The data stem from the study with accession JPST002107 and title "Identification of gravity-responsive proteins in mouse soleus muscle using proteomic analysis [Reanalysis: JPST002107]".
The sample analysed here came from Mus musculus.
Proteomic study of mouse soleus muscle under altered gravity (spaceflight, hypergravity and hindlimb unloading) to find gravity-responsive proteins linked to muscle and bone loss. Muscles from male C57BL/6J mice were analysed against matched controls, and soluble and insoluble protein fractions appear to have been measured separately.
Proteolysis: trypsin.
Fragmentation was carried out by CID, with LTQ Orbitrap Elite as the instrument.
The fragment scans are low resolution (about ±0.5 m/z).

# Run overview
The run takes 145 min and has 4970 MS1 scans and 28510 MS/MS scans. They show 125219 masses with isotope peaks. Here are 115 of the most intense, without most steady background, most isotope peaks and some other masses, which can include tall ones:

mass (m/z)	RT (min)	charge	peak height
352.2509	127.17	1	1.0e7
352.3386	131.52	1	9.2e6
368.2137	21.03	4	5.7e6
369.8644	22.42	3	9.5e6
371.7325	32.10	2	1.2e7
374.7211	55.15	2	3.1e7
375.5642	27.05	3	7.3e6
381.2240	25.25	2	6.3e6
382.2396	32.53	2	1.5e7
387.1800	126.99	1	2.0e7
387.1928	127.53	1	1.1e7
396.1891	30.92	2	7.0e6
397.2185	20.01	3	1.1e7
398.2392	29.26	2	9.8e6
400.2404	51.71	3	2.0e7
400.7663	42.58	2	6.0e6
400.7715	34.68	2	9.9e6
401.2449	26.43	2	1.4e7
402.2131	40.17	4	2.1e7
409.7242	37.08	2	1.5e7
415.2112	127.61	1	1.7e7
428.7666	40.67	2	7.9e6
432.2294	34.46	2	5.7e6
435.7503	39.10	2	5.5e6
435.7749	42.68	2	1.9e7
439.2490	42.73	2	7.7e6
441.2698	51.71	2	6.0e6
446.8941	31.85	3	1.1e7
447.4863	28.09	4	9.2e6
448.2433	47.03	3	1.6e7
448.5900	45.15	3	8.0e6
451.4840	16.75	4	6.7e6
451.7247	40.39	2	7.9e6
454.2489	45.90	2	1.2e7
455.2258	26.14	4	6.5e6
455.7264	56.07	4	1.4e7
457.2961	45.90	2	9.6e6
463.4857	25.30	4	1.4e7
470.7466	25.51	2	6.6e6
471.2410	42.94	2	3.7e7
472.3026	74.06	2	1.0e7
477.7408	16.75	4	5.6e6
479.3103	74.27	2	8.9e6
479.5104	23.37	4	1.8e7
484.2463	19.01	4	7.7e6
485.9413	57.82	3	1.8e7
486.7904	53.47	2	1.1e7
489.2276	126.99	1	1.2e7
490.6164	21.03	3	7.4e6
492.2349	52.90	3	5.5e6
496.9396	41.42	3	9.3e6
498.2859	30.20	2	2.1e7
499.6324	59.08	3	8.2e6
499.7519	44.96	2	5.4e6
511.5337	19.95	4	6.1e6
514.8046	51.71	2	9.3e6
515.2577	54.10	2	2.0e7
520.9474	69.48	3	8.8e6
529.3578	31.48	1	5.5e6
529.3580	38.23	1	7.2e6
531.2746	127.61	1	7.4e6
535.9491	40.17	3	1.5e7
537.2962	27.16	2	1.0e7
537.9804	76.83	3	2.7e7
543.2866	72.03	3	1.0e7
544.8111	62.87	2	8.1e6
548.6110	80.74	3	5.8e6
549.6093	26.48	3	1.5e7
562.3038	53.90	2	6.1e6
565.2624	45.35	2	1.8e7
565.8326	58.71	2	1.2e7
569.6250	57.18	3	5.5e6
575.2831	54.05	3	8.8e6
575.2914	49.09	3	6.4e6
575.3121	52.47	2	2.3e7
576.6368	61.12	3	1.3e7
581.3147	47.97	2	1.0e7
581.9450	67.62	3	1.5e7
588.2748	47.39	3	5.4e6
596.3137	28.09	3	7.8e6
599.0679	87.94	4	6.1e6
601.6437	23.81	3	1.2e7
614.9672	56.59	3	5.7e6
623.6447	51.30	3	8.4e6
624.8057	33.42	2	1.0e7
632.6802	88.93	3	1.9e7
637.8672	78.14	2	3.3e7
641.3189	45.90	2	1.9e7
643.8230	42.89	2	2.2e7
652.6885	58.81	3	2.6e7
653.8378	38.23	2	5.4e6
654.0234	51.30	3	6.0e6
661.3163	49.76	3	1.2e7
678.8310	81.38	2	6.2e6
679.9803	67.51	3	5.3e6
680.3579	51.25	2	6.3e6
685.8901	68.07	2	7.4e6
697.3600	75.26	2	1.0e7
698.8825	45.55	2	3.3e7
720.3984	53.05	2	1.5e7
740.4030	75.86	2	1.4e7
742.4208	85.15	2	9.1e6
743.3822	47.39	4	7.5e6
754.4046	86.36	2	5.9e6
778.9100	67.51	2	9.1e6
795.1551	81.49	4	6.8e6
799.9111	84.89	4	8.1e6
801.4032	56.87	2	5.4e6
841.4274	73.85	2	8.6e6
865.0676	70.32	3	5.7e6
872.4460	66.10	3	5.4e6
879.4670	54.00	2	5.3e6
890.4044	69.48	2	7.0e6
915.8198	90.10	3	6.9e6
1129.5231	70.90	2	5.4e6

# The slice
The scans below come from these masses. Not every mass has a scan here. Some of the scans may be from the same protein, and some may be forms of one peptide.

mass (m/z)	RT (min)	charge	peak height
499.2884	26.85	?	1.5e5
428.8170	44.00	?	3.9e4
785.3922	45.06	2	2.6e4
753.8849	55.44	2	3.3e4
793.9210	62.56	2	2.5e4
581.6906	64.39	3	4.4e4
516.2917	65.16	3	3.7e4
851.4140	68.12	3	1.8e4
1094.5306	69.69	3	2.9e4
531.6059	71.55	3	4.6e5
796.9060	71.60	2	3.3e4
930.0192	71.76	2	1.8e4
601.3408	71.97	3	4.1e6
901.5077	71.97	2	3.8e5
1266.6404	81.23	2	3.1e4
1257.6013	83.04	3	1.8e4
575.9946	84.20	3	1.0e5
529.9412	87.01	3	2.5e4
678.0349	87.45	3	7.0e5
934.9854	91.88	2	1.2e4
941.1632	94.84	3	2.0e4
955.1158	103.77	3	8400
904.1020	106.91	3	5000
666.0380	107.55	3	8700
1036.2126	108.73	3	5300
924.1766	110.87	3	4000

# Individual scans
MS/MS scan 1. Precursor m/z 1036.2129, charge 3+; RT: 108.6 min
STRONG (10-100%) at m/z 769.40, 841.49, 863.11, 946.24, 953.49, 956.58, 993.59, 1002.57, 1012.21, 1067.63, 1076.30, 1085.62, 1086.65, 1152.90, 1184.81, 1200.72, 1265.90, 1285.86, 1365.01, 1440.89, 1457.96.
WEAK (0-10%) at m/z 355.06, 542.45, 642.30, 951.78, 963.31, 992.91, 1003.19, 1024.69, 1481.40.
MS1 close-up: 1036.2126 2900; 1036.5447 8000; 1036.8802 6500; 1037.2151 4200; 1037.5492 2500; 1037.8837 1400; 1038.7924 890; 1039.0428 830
Top hit: QIIVEEAKQILVGDIGDTVEDPYTSFVK
Certainty: 90%
From: Cofilin-2 (Cfl2, P45591)
Assigned peaks:
- 769.40: b14 2+
- 841.49: y7
- 863.11: y16-H2O 2+
- 956.58: y8
- 1002.57: b19-H2O 2+
- 1076.30: b20 2+
- 1085.62: y9
- 1086.65: y9 isotope
- 1152.90: b10
- 1184.81: y10
- 1265.90: b11
- 1285.86: y11
- 1365.01: b12
- 1440.89: y13-NH3
- 1457.96: y13

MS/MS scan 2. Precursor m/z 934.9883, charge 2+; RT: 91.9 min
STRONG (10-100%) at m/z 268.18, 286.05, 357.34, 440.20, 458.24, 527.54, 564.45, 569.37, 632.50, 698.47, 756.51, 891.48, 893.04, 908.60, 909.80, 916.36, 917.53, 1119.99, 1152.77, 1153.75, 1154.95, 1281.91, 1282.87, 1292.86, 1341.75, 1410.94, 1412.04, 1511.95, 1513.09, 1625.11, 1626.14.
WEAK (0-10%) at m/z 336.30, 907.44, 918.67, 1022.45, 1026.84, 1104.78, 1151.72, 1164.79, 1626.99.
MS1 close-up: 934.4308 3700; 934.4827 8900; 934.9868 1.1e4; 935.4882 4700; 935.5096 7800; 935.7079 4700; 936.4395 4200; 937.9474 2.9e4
Top hit: (carb)-ATAATEEPFPFHGLLPK
Certainty: 65%
Competing matches: anything else 35%
From: Tripeptidyl-peptidase 2 (Tpp2, Q64514), if the peptide is right
Assigned peaks:
- 357.34: y3
- 527.54: y5
- 632.50: y11-H2O 2+
- 756.51: y13 2+
- 908.60: y8
- 909.80: y8 isotope
- 1152.77: y10
- 1153.75: y10 isotope
- 1281.91: y11
- 1282.87: y11 isotope
- 1410.94: y12
- 1511.95: y13
- 1513.09: y13 isotope

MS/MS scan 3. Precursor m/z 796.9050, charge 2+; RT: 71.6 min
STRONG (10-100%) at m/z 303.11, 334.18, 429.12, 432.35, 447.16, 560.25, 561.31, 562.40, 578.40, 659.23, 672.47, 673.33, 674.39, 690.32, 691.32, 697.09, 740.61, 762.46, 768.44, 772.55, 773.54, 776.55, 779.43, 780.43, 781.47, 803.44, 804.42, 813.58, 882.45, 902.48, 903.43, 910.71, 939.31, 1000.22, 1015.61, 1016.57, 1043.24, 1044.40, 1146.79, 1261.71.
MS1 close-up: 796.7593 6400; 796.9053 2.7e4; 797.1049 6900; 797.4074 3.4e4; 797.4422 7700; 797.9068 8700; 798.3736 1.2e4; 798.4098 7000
Top hit: LSMDMLVLEEEKR
Certainty: 99%
From: Ankyrin repeat domain-containing protein 2 (Ankrd2, Q9WV06)
Assigned peaks:
- 303.11: y2
- 429.12: b4-H2O
- 432.35: y3
- 447.16: b4
- 560.25: b5-H2O
- 561.31: y4
- 562.40: y4 isotope
- 578.40: b5
- 673.33: b6-H2O or y5-NH3
- 690.32: y5
- 691.32: b6
- 697.09: y11 2+
- 740.61: y12 2+
- 803.44: y6
- 804.42: y6 isotope
- 902.48: y7
- 1015.61: y8
- 1016.57: y8 isotope
- 1261.71: y10

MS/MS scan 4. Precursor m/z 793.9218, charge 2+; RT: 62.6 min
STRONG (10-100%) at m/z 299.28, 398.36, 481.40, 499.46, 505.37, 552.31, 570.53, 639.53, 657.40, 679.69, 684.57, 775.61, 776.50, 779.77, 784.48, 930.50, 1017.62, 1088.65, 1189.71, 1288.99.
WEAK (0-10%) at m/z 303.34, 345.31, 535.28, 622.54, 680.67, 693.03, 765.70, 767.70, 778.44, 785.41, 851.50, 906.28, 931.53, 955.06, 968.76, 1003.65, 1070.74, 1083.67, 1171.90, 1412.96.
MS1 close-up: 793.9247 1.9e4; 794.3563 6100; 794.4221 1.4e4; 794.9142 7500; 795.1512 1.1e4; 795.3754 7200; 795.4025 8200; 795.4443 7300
Top hit: (cam)-LQVTASPQSLC(cam)GLR
Certainty: 65%
Competing matches: anything else 35%
From: Murinoglobulin-1 (Mug1, P28665) (or a close relative), if the peptide is right
Assigned peaks:
- 299.28: b2
- 345.31: y3
- 398.36: b3
- 481.40: b4-H2O
- 499.46: b4
- 505.37: y4
- 552.31: b5-H2O
- 570.53: b5
- 639.53: b6-H2O
- 657.40: b6
- 930.50: y8
- 931.53: y8 isotope
- 1017.62: y9
- 1070.74: y10-H2O
- 1088.65: y10
- 1189.71: y11
- 1288.99: y12
- 1412.96: b13

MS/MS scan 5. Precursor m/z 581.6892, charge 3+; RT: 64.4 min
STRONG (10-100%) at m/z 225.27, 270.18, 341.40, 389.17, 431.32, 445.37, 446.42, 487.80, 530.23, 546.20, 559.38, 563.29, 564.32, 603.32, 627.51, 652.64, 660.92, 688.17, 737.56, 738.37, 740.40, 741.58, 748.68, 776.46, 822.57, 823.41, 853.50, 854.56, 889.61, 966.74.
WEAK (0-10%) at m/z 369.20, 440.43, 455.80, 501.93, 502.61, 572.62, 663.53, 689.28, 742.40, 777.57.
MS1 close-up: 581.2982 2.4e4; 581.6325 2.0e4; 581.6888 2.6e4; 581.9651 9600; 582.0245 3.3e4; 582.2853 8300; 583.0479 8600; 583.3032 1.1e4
Top hit: VGLVAVDK(cam)GVFVLNKK
Certainty: 40%
Competing matches: VGLVAVDKGVFVLNK(cam)K 20%; VGLVAVD(cam)KGVFVLNKK 15%; anything else 25%
From: Complement C3 (C3, P01027), if the peptide is right
Assigned peaks (best match):
- 270.18: b3
- 369.20: b4
- 389.17: y3
- 603.32: y10 2+
- 652.64: y11 2+
- 688.17: y12 2+
- 737.56: y13 2+
- 748.68: y6
- 822.57: y15 2+

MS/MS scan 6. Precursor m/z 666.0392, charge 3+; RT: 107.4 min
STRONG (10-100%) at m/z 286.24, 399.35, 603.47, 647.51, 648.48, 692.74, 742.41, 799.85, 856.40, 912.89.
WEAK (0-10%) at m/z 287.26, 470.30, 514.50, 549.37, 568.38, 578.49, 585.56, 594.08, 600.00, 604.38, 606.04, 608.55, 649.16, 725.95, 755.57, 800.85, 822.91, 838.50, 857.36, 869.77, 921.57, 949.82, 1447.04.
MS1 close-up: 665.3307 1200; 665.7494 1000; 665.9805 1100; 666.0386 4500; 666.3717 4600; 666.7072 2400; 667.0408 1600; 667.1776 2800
Top hit: DGLLDVVEALQSPLVDK(cam)K
Certainty: 20%
Competing matches: DGLLDVVE(cam)ALQSPLVDKK 10%; DGLLDVVEALQSPLVD(cam)KK 5%; anything else 65%
From: Acyl-coenzyme A thioesterase 2, mitochondrial (Acot2, Q9QYR9), if the peptide is right
Assigned peaks (best match):
- 286.24: b3
- 399.35: b4
- 514.50: b5
- 568.38: b11-H2O 2+
- 578.49: y10 2+
- 585.56: a6
- 692.74: y12 2+
- 725.95: b14 2+
- 742.41: y13 2+
- 799.85: y14 2+
- 856.40: y15 2+
- 912.89: y16 2+

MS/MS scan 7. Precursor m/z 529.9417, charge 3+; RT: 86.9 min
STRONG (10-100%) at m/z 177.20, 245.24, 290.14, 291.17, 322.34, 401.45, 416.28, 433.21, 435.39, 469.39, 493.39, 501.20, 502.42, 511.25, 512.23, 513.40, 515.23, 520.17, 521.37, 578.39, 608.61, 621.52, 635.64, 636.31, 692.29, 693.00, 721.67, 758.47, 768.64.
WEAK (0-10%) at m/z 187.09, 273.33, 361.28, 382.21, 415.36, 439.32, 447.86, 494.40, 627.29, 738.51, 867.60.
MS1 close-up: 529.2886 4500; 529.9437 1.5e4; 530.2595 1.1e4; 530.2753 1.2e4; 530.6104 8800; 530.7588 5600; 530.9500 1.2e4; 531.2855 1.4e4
Top hit: VFADGLALSPAGGAADR
Certainty: 99%
From: Tesmin (Tesmin, Q9WTJ6)
Assigned peaks:
- 245.24: y5 2+
- 290.14: y2
- 361.28: y3
- 401.45: y9 2+
- 433.21: b4
- 493.39: y11 2+
- 578.39: y13 2+
- 636.31: y14 2+

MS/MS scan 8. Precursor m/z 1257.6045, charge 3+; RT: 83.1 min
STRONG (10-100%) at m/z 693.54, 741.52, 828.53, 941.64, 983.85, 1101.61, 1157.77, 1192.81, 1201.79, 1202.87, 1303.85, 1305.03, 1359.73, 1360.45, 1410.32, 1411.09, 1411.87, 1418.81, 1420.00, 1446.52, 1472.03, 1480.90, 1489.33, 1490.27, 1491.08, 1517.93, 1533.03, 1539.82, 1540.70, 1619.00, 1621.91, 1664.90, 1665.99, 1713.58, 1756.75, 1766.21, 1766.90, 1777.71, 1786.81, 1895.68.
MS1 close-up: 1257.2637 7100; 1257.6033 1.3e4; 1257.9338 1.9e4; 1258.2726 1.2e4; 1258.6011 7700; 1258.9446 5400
Top hit: AQELSYTSATTTDQHGLAEFSIDTTC(cam)ISGSSLHIK with an M+1 precursor
Certainty: 90%
From: Murinoglobulin-1 (Mug1, P28665)
Assigned peaks:
- 741.52: y7
- 828.53: y8
- 941.64: y9
- 983.85: y18 2+
- 1101.61: y10
- 1303.85: y12
- 1305.03: y12 isotope
- 1359.73: y25 2+
- 1410.32: y26 2+
- 1418.81: y13
- 1420.00: y13 isotope
- 1472.03: b27 2+
- 1489.33: y28 2+
- 1539.82: y29 2+
- 1619.00: y15
- 1664.90: y31 2+
- 1766.21: y16
- 1786.81: b17-H2O

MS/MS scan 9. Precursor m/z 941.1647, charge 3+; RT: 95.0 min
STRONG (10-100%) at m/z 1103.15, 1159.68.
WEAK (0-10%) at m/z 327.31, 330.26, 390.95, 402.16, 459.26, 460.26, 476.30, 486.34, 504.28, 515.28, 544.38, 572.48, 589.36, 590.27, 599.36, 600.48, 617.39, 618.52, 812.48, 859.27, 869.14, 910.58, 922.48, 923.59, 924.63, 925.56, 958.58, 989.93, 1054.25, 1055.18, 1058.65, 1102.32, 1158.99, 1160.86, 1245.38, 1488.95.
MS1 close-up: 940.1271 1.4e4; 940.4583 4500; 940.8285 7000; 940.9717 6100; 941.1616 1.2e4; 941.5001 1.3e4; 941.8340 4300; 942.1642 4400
Top hit: unassigned

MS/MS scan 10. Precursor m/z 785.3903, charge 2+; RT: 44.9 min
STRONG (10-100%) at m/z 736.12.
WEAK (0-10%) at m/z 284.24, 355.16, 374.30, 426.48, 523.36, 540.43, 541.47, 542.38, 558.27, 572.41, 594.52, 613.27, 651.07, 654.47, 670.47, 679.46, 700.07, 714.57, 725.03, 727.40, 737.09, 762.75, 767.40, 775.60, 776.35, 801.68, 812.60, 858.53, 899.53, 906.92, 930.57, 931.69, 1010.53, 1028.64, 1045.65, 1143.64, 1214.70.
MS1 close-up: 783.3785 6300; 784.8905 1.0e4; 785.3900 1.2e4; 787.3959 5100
Top hit: HSMANLENIVNEAK
Certainty: 85%
Competing matches: anything else 15%
Assigned peaks:
- 1143.64: y10

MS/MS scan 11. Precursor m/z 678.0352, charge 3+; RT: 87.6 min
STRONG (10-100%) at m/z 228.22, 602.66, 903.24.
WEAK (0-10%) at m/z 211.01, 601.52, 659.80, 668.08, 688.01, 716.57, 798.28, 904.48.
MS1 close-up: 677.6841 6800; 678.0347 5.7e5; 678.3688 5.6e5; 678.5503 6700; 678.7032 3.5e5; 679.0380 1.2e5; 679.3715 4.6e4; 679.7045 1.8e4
Top hit: VQPIYGGTNEIMKELIAR
Certainty: 90%
From: Long-chain specific acyl-CoA dehydrogenase, mitochondrial (Acadl, P51174)
Assigned peaks:
- 228.22: b2
- 602.66: y16 3+
- 798.28: y14 2+
- 903.24: y16 2+

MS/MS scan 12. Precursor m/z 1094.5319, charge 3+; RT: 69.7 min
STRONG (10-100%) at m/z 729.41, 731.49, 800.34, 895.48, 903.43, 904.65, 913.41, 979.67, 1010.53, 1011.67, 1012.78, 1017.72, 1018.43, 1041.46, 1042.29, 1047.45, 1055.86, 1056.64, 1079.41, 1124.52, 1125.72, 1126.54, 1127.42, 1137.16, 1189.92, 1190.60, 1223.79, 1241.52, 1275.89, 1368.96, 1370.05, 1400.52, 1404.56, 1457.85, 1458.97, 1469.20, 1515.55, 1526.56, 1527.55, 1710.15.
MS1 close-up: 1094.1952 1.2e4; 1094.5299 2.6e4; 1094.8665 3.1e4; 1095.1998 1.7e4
Top hit: TKPFAWGDGNHTLFHN(deam)PHVNPLPTGYEHP
Certainty: 50%
Competing matches: TKPFAWGDGN(deam)HTLFHNPHVNPLPTGYEHP 25%; TKPFAWGDGNHTLFHNPHVNPLPTGYEHP with an M+1 precursor 10%; anything else 15%
From: Cytochrome c oxidase subunit 6A2, mitochondrial (Cox6a2, P43023)
Assigned peaks (best match):
- 729.41: y13 2+
- 731.49: b6
- 800.34: y7
- 895.48: y8-H2O
- 903.43: b8
- 913.41: y8
- 1010.53: y9
- 1011.67: y9 isotope
- 1018.43: y27 3+
- 1079.41: b19 2+
- 1124.52: y10
- 1125.72: y10 isotope
- 1189.92: y21 2+
- 1241.52: b22 2+
- 1275.89: y23 2+
- 1368.96: y24 2+ or b25 2+
- 1404.56: y25 2+
- 1457.85: y13
- 1458.97: y13 isotope
- 1469.20: y26-H2O 2+
- 1515.55: b27 2+
- 1526.56: y27 2+

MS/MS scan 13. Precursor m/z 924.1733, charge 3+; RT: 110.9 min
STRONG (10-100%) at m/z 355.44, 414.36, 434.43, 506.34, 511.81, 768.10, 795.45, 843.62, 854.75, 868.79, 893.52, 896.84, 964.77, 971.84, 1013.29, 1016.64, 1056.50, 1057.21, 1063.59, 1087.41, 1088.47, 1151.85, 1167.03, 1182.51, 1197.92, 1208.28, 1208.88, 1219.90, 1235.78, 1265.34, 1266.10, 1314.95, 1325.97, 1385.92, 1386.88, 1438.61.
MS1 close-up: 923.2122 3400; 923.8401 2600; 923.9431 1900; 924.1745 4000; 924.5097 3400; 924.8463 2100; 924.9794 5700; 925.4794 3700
Top hit: LQLLEPFDKWDGKDLEDLQ(deam)ILIK
Certainty: 50%
Competing matches: LQLLEPFDKWDGKDLEDLQILIK with an M+1 precursor 20%; anything else 30%
From: Aconitate hydratase, mitochondrial (Aco2, Q99KI0), if the peptide is right
Assigned peaks (best match):
- 355.44: b3 or y3-H2O
- 843.62: y7 or b14 2+
- 964.77: b16 2+
- 1013.29: b17-H2O 2+
- 1087.41: y18 2+
- 1208.88: y20 2+
- 1265.34: y21 2+
- 1385.92: y12 or b11

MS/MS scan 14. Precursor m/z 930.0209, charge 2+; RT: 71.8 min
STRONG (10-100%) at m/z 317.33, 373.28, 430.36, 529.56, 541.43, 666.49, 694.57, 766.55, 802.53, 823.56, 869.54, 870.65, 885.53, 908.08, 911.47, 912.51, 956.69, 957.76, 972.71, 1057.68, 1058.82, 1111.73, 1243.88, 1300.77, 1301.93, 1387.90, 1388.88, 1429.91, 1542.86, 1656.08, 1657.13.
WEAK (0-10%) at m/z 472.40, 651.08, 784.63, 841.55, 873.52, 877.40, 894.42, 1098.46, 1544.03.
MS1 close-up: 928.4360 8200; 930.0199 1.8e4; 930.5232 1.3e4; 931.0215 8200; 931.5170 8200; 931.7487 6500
Top hit: unassigned

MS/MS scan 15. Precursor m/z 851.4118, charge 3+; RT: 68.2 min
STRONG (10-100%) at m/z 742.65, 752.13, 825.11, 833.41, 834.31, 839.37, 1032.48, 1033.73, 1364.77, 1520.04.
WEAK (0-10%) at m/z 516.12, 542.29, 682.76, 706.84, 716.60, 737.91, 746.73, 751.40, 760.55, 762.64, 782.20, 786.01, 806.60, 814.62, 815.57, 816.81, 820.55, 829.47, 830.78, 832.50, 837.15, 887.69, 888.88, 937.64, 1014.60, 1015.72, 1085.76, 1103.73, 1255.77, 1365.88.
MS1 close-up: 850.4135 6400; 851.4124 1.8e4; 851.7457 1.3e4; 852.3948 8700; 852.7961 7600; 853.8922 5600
Top hit: ITDRLFSYTYSTAPTPVM(ox)DNSR with an M+1 precursor
Certainty: 70%
Competing matches: ITDRLFSYTYSTAPTP(ox)VMDNSR with an M+1 precursor 15%; anything else 15%
From: [Pyruvate dehydrogenase (acetyl-transferring)] kinase isozyme 4, mitochondrial (Pdk4, O70571)
Assigned peaks (best match):
- 760.55: b13 2+
- 833.41: b7
- 834.31: y7
- 1014.60: y9-H2O
- 1032.48: y9
- 1103.73: y10
- 1520.04: b13

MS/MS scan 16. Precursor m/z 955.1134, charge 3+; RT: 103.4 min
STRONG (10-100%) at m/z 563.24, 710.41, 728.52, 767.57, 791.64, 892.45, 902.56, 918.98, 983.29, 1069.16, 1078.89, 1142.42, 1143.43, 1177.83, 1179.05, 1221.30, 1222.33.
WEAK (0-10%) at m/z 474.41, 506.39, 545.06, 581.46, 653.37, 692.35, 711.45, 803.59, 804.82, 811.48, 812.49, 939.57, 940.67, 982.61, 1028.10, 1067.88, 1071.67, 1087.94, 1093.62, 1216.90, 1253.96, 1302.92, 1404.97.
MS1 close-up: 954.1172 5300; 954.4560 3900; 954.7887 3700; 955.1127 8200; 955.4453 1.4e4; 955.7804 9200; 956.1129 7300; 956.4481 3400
Top hit: DGSYSAFGDQN(deam)GEREGNTWLTAFVLK
Certainty: 35%
Competing matches: anything else 65%
From: Murinoglobulin-1 (Mug1, P28665) (or a close relative), if the peptide is right
Assigned peaks:
- 506.39: y4
- 563.24: b6-H2O
- 581.46: b6
- 710.41: b7-H2O
- 711.45: b7-H2O isotope
- 728.52: b7
- 791.64: y7
- 982.61: y17 2+
- 1028.10: b19-H2O 2+
- 1078.89: y9
- 1093.62: b20 2+
- 1142.42: y20 2+
- 1177.83: y21 2+
- 1221.30: y22 2+

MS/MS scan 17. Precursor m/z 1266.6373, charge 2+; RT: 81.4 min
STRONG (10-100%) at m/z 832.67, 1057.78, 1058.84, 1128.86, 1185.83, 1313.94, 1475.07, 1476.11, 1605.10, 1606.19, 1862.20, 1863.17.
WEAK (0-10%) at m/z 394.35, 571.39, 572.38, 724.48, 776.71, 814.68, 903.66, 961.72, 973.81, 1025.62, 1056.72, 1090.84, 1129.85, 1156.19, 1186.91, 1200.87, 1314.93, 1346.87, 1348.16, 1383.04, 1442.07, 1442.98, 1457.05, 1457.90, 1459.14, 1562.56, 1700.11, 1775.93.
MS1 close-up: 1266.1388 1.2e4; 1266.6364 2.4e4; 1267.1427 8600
Top hit: VC(cam)SPIISGLYQGAGAPGAGGFGAQAPK with an M+1 precursor
Certainty: 80%
Competing matches: VC(cam)SPIISGLYQGAGAPGAGGFGAQ(deam)APK 5%; anything else 15%
From: Heat shock 70 kDa protein 1A (Hspa1a, Q61696)
Assigned peaks (best match):
- 832.67: y9
- 903.66: y10
- 1057.78: y12
- 1058.84: y12 isotope
- 1090.84: b10
- 1128.86: y13
- 1129.85: y13 isotope
- 1185.83: y14
- 1186.91: y14 isotope
- 1200.87: b11-H2O
- 1313.94: y16
- 1314.93: y16 isotope
- 1346.87: b13
- 1442.07: y17
- 1442.98: y17 isotope
- 1457.05: b15-H2O
- 1457.90: b15-H2O isotope
- 1475.07: b15
- 1476.11: b15 isotope
- 1605.10: y18
- 1606.19: y18 isotope
- 1700.11: b18
- 1862.20: y21
- 1863.17: y21 isotope

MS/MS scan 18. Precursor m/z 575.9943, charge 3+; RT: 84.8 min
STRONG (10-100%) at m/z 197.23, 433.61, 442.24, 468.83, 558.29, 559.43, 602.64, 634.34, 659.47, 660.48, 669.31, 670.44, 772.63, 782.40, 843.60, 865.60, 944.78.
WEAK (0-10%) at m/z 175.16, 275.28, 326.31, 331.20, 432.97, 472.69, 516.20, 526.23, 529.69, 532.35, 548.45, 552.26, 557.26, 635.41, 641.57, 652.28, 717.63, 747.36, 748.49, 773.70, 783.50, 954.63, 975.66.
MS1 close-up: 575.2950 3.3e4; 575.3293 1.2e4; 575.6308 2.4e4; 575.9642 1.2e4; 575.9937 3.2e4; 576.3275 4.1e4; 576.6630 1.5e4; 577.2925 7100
Top hit: (cam)-LREAAALGDIREVQK
Certainty: 30%
Competing matches: LRE(cam)AAALGDIREVQK 5%; anything else 65%
From: Ankyrin repeat domain-containing protein 40 (Ankrd40, Q5SUE8), if the peptide is right
Assigned peaks (best match):
- 275.28: y2
- 468.83: b9-H2O 2+
- 472.69: y8 2+
- 529.69: y9 2+
- 641.57: y5-H2O or a6
- 659.47: y5
- 660.48: y5 isotope
- 669.31: b6
- 670.44: b6 isotope
- 717.63: b13-H2O 2+
- 772.63: y6
- 773.70: y6 isotope
- 782.40: b7
- 783.50: b7 isotope
- 944.78: y8
- 954.63: b9

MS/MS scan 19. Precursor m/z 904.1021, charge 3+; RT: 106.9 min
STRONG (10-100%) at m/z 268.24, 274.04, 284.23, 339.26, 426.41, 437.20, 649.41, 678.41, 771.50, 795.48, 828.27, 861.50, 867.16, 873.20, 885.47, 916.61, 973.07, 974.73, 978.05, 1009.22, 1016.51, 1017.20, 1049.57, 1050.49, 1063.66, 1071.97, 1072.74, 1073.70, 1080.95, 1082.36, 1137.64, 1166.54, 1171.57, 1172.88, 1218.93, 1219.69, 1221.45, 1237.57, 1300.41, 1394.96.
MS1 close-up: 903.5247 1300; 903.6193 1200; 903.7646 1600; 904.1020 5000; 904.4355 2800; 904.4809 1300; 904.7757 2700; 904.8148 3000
Top hit: SWYIQSLMDLVEFHEKSPEDQK with an M+1 precursor
Certainty: 85%
Competing matches: anything else 15%
From: [Pyruvate dehydrogenase (acetyl-transferring)] kinase isozyme 4, mitochondrial (Pdk4, O70571)
Assigned peaks:
- 274.04: b2
- 437.20: b3
- 861.50: b7-NH3
- 916.61: y15 2+
- 973.07: y16 2+
- 1016.51: y17 2+
- 1080.95: y18 2+
- 1218.93: y20 2+
- 1237.57: b10

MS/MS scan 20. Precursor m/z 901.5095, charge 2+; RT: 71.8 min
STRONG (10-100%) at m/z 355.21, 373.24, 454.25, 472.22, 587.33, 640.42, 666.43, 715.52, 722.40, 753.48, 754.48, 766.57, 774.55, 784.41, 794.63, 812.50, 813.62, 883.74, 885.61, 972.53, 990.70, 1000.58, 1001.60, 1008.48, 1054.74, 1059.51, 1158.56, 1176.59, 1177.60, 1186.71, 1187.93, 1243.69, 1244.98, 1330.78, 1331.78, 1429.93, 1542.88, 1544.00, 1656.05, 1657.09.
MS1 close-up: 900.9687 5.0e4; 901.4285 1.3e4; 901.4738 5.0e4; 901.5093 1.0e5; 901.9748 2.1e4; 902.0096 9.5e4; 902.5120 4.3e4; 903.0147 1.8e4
Top hit: LTGSLSGWTSPKDVILK
Certainty: 99%
From: Aconitate hydratase, mitochondrial (Aco2, Q99KI0)
Assigned peaks:
- 355.21: y3-H2O
- 373.24: y3
- 454.25: b5-H2O or y4-H2O
- 472.22: b5 or y4
- 587.33: y5
- 715.52: y6
- 722.40: y13 2+
- 784.41: b8-H2O
- 794.63: y15 2+
- 812.50: y7
- 813.62: y7 isotope
- 885.61: b9-H2O
- 972.53: b10-H2O
- 990.70: b10
- 1000.58: y9
- 1001.60: y9 isotope
- 1059.51: a11
- 1186.71: y10
- 1243.69: y11
- 1330.78: y12
- 1331.78: y12 isotope
- 1429.93: b14
- 1542.88: b15
- 1544.00: b15 isotope
- 1656.05: b16

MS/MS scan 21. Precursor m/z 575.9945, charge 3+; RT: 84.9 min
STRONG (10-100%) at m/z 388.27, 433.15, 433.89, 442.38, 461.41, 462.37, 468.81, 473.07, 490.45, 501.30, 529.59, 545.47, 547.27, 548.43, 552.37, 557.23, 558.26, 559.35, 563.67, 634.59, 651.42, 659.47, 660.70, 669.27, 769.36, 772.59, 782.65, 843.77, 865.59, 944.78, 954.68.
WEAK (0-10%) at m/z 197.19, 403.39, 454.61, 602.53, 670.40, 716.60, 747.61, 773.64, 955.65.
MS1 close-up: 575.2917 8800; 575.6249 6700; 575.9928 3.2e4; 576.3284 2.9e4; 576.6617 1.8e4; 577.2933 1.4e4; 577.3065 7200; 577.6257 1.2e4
Top hit: unassigned

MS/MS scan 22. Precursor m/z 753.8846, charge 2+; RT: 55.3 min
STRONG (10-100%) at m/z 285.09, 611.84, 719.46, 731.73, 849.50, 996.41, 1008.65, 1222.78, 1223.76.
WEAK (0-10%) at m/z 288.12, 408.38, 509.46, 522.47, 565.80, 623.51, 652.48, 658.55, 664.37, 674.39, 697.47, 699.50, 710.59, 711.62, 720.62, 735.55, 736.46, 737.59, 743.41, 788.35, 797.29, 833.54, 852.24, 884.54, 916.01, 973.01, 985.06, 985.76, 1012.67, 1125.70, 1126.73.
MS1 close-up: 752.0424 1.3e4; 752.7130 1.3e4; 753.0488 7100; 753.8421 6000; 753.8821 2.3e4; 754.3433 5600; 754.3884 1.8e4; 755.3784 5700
Top hit: (cam)-VQPIYGGTNEIMK
Certainty: 35%
Competing matches: anything else 65%
From: Long-chain specific acyl-CoA dehydrogenase, mitochondrial (Acadl, P51174), if the peptide is right
Assigned peaks:
- 285.09: b2
- 611.84: y11 2+
- 658.55: b5
- 697.47: b6-H2O
- 735.55: y6
- 849.50: y8
- 1012.67: y9
- 1125.70: y10
- 1222.78: y11
- 1223.76: y11 isotope

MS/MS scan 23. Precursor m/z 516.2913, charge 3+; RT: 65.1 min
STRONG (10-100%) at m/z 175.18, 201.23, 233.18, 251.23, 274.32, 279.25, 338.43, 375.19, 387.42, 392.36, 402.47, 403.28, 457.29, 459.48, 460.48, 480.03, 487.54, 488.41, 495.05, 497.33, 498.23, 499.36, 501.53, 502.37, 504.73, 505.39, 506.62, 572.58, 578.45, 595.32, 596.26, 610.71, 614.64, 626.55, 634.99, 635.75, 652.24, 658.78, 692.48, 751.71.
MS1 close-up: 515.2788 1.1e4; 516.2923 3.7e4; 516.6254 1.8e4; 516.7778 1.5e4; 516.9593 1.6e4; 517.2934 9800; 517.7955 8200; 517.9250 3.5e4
Top hit: YDLLEK(cam)NINIVR
Certainty: 70%
Competing matches: anything else 30%
From: Aconitate hydratase, mitochondrial (Aco2, Q99KI0), if the peptide is right
Assigned peaks:
- 175.18: y1
- 251.23: a2
- 274.32: y2
- 279.25: b2
- 387.42: y3
- 392.36: b3
- 457.29: y7 2+
- 501.53: y4
- 502.37: y4 isotope
- 505.39: b4
- 578.45: y9 2+
- 614.64: y5
- 634.99: y10 2+
- 692.48: y11 2+

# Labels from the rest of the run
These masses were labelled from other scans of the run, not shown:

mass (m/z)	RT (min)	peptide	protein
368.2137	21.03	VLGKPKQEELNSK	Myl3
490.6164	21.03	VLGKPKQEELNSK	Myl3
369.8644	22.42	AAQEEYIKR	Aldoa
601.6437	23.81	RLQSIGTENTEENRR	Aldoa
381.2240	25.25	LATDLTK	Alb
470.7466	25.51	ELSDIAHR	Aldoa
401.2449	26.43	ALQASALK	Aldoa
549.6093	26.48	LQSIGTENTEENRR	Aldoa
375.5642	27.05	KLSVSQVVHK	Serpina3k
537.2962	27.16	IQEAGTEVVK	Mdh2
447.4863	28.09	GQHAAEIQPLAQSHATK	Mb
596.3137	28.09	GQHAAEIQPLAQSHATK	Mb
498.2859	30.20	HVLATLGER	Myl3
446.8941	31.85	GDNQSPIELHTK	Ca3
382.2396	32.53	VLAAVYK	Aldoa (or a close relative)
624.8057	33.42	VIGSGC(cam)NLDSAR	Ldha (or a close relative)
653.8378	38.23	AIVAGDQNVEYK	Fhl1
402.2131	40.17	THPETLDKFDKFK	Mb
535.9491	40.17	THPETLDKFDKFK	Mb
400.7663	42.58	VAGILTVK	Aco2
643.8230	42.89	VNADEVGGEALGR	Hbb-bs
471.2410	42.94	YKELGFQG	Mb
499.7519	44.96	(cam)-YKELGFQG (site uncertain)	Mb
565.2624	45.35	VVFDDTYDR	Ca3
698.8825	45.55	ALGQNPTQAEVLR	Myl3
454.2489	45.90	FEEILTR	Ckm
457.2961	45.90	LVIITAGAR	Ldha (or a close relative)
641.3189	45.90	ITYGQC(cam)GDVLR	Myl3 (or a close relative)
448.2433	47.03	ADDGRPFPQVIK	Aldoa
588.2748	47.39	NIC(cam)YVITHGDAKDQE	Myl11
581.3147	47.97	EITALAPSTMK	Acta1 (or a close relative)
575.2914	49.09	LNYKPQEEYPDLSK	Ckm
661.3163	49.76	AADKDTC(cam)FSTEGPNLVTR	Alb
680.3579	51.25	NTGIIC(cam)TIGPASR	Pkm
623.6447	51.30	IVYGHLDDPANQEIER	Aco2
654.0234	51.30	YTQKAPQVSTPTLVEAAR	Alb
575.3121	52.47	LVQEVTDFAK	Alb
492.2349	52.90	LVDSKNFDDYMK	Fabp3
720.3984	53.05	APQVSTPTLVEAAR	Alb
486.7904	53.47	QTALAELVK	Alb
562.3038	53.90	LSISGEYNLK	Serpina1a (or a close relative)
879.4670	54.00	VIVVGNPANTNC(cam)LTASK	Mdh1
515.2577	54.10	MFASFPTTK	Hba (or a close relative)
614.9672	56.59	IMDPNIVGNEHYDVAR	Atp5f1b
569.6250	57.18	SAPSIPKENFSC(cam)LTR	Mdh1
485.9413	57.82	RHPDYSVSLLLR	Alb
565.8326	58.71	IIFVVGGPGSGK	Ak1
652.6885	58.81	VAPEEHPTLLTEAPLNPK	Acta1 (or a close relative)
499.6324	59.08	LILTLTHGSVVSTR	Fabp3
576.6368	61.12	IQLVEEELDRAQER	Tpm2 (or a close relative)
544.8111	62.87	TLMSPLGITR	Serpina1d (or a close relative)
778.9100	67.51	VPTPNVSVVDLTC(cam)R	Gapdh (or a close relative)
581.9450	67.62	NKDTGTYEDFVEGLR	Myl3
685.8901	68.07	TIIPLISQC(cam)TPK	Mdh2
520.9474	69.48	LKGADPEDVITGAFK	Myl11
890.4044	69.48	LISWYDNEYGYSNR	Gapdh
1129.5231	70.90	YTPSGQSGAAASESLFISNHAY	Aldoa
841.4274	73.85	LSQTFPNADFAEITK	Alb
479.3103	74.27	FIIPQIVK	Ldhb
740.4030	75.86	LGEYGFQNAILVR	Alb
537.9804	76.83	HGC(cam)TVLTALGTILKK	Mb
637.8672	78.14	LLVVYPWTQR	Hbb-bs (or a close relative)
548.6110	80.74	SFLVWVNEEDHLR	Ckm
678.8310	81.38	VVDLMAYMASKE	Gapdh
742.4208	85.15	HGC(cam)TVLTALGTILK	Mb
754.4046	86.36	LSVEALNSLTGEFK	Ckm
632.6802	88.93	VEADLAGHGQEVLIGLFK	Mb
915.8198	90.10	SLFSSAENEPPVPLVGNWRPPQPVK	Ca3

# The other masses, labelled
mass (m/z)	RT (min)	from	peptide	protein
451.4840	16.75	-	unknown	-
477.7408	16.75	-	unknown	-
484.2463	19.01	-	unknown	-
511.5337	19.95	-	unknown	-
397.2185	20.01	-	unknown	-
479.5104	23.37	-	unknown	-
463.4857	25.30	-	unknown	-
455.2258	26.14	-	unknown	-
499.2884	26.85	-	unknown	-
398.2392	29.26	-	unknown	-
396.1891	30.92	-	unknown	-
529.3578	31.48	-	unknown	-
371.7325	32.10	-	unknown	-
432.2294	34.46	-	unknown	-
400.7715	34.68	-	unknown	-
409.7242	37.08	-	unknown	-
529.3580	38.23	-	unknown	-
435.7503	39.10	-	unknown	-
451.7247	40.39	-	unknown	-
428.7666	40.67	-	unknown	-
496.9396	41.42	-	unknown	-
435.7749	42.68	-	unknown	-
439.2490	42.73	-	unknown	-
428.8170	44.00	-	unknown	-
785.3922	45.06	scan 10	HSMANLENIVNEAK	-
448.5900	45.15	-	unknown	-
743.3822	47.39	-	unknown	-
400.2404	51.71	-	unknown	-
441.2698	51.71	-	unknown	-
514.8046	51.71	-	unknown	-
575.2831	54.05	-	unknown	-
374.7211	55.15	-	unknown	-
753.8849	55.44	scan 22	(cam)-VQPIYGGTNEIMK (only a guess)	Acadl, if the peptide is right
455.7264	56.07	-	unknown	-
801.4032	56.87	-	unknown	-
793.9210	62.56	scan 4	(cam)-LQVTASPQSLC(cam)GLR (uncertain)	Mug1 (or a close relative), if the peptide is right
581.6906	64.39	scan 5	VGLVAVDK(cam)GVFVLNKK (only a guess)	C3, if the peptide is right
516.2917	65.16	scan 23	YDLLEK(cam)NINIVR (uncertain)	Aco2, if the peptide is right
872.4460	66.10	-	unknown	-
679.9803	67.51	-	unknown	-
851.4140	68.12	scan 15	ITDRLFSYTYSTAPTPVM(ox)DNSR with an M+1 precursor (site uncertain)	Pdk4
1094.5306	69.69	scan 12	TKPFAWGDGNHTLFHN(deam)PHVNPLPTGYEHP (modification uncertain)	Cox6a2
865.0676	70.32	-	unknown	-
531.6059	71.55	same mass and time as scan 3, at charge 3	LSMDMLVLEEEKR	Ankrd2
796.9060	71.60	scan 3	LSMDMLVLEEEKR	Ankrd2
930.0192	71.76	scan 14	unknown	-
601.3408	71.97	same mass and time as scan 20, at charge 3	LTGSLSGWTSPKDVILK	Aco2
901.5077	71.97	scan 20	LTGSLSGWTSPKDVILK	Aco2
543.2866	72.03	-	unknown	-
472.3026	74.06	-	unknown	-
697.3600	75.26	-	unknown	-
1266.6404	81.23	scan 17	VC(cam)SPIISGLYQGAGAPGAGGFGAQAPK with an M+1 precursor (uncertain)	Hspa1a
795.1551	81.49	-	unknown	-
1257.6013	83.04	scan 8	AQELSYTSATTTDQHGLAEFSIDTTC(cam)ISGSSLHIK with an M+1 precursor	Mug1
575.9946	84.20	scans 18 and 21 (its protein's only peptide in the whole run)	(cam)-LREAAALGDIREVQK (only a guess)	Ankrd40, if the peptide is right (rests on one peptide)
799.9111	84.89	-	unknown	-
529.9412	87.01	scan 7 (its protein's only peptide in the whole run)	VFADGLALSPAGGAADR	Tesmin (rests on one peptide)
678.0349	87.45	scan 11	VQPIYGGTNEIMKELIAR	Acadl
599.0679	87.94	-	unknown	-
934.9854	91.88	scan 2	(carb)-ATAATEEPFPFHGLLPK (uncertain)	Tpp2, if the peptide is right
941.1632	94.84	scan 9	unknown	-
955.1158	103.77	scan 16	DGSYSAFGDQN(deam)GEREGNTWLTAFVLK (only a guess)	Mug1 (or a close relative), if the peptide is right
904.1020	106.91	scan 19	SWYIQSLMDLVEFHEKSPEDQK with an M+1 precursor	Pdk4
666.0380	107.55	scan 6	DGLLDVVEALQSPLVDK(cam)K (only a guess)	Acot2, if the peptide is right
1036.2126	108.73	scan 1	QIIVEEAKQILVGDIGDTVEDPYTSFVK	Cfl2
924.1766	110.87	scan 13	LQLLEPFDKWDGKDLEDLQ(deam)ILIK (uncertain)	Aco2, if the peptide is right
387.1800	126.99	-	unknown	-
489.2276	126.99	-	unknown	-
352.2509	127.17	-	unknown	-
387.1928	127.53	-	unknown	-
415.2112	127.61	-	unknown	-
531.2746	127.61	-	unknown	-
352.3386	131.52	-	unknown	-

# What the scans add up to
- Scans 15 and 19: 2 peptides of [Pyruvate dehydrogenase (acetyl-transferring)] kinase isozyme 4, mitochondrial (Pdk4, O70571). These scans cover residues 90-111 and 302-323 of its 412 residues.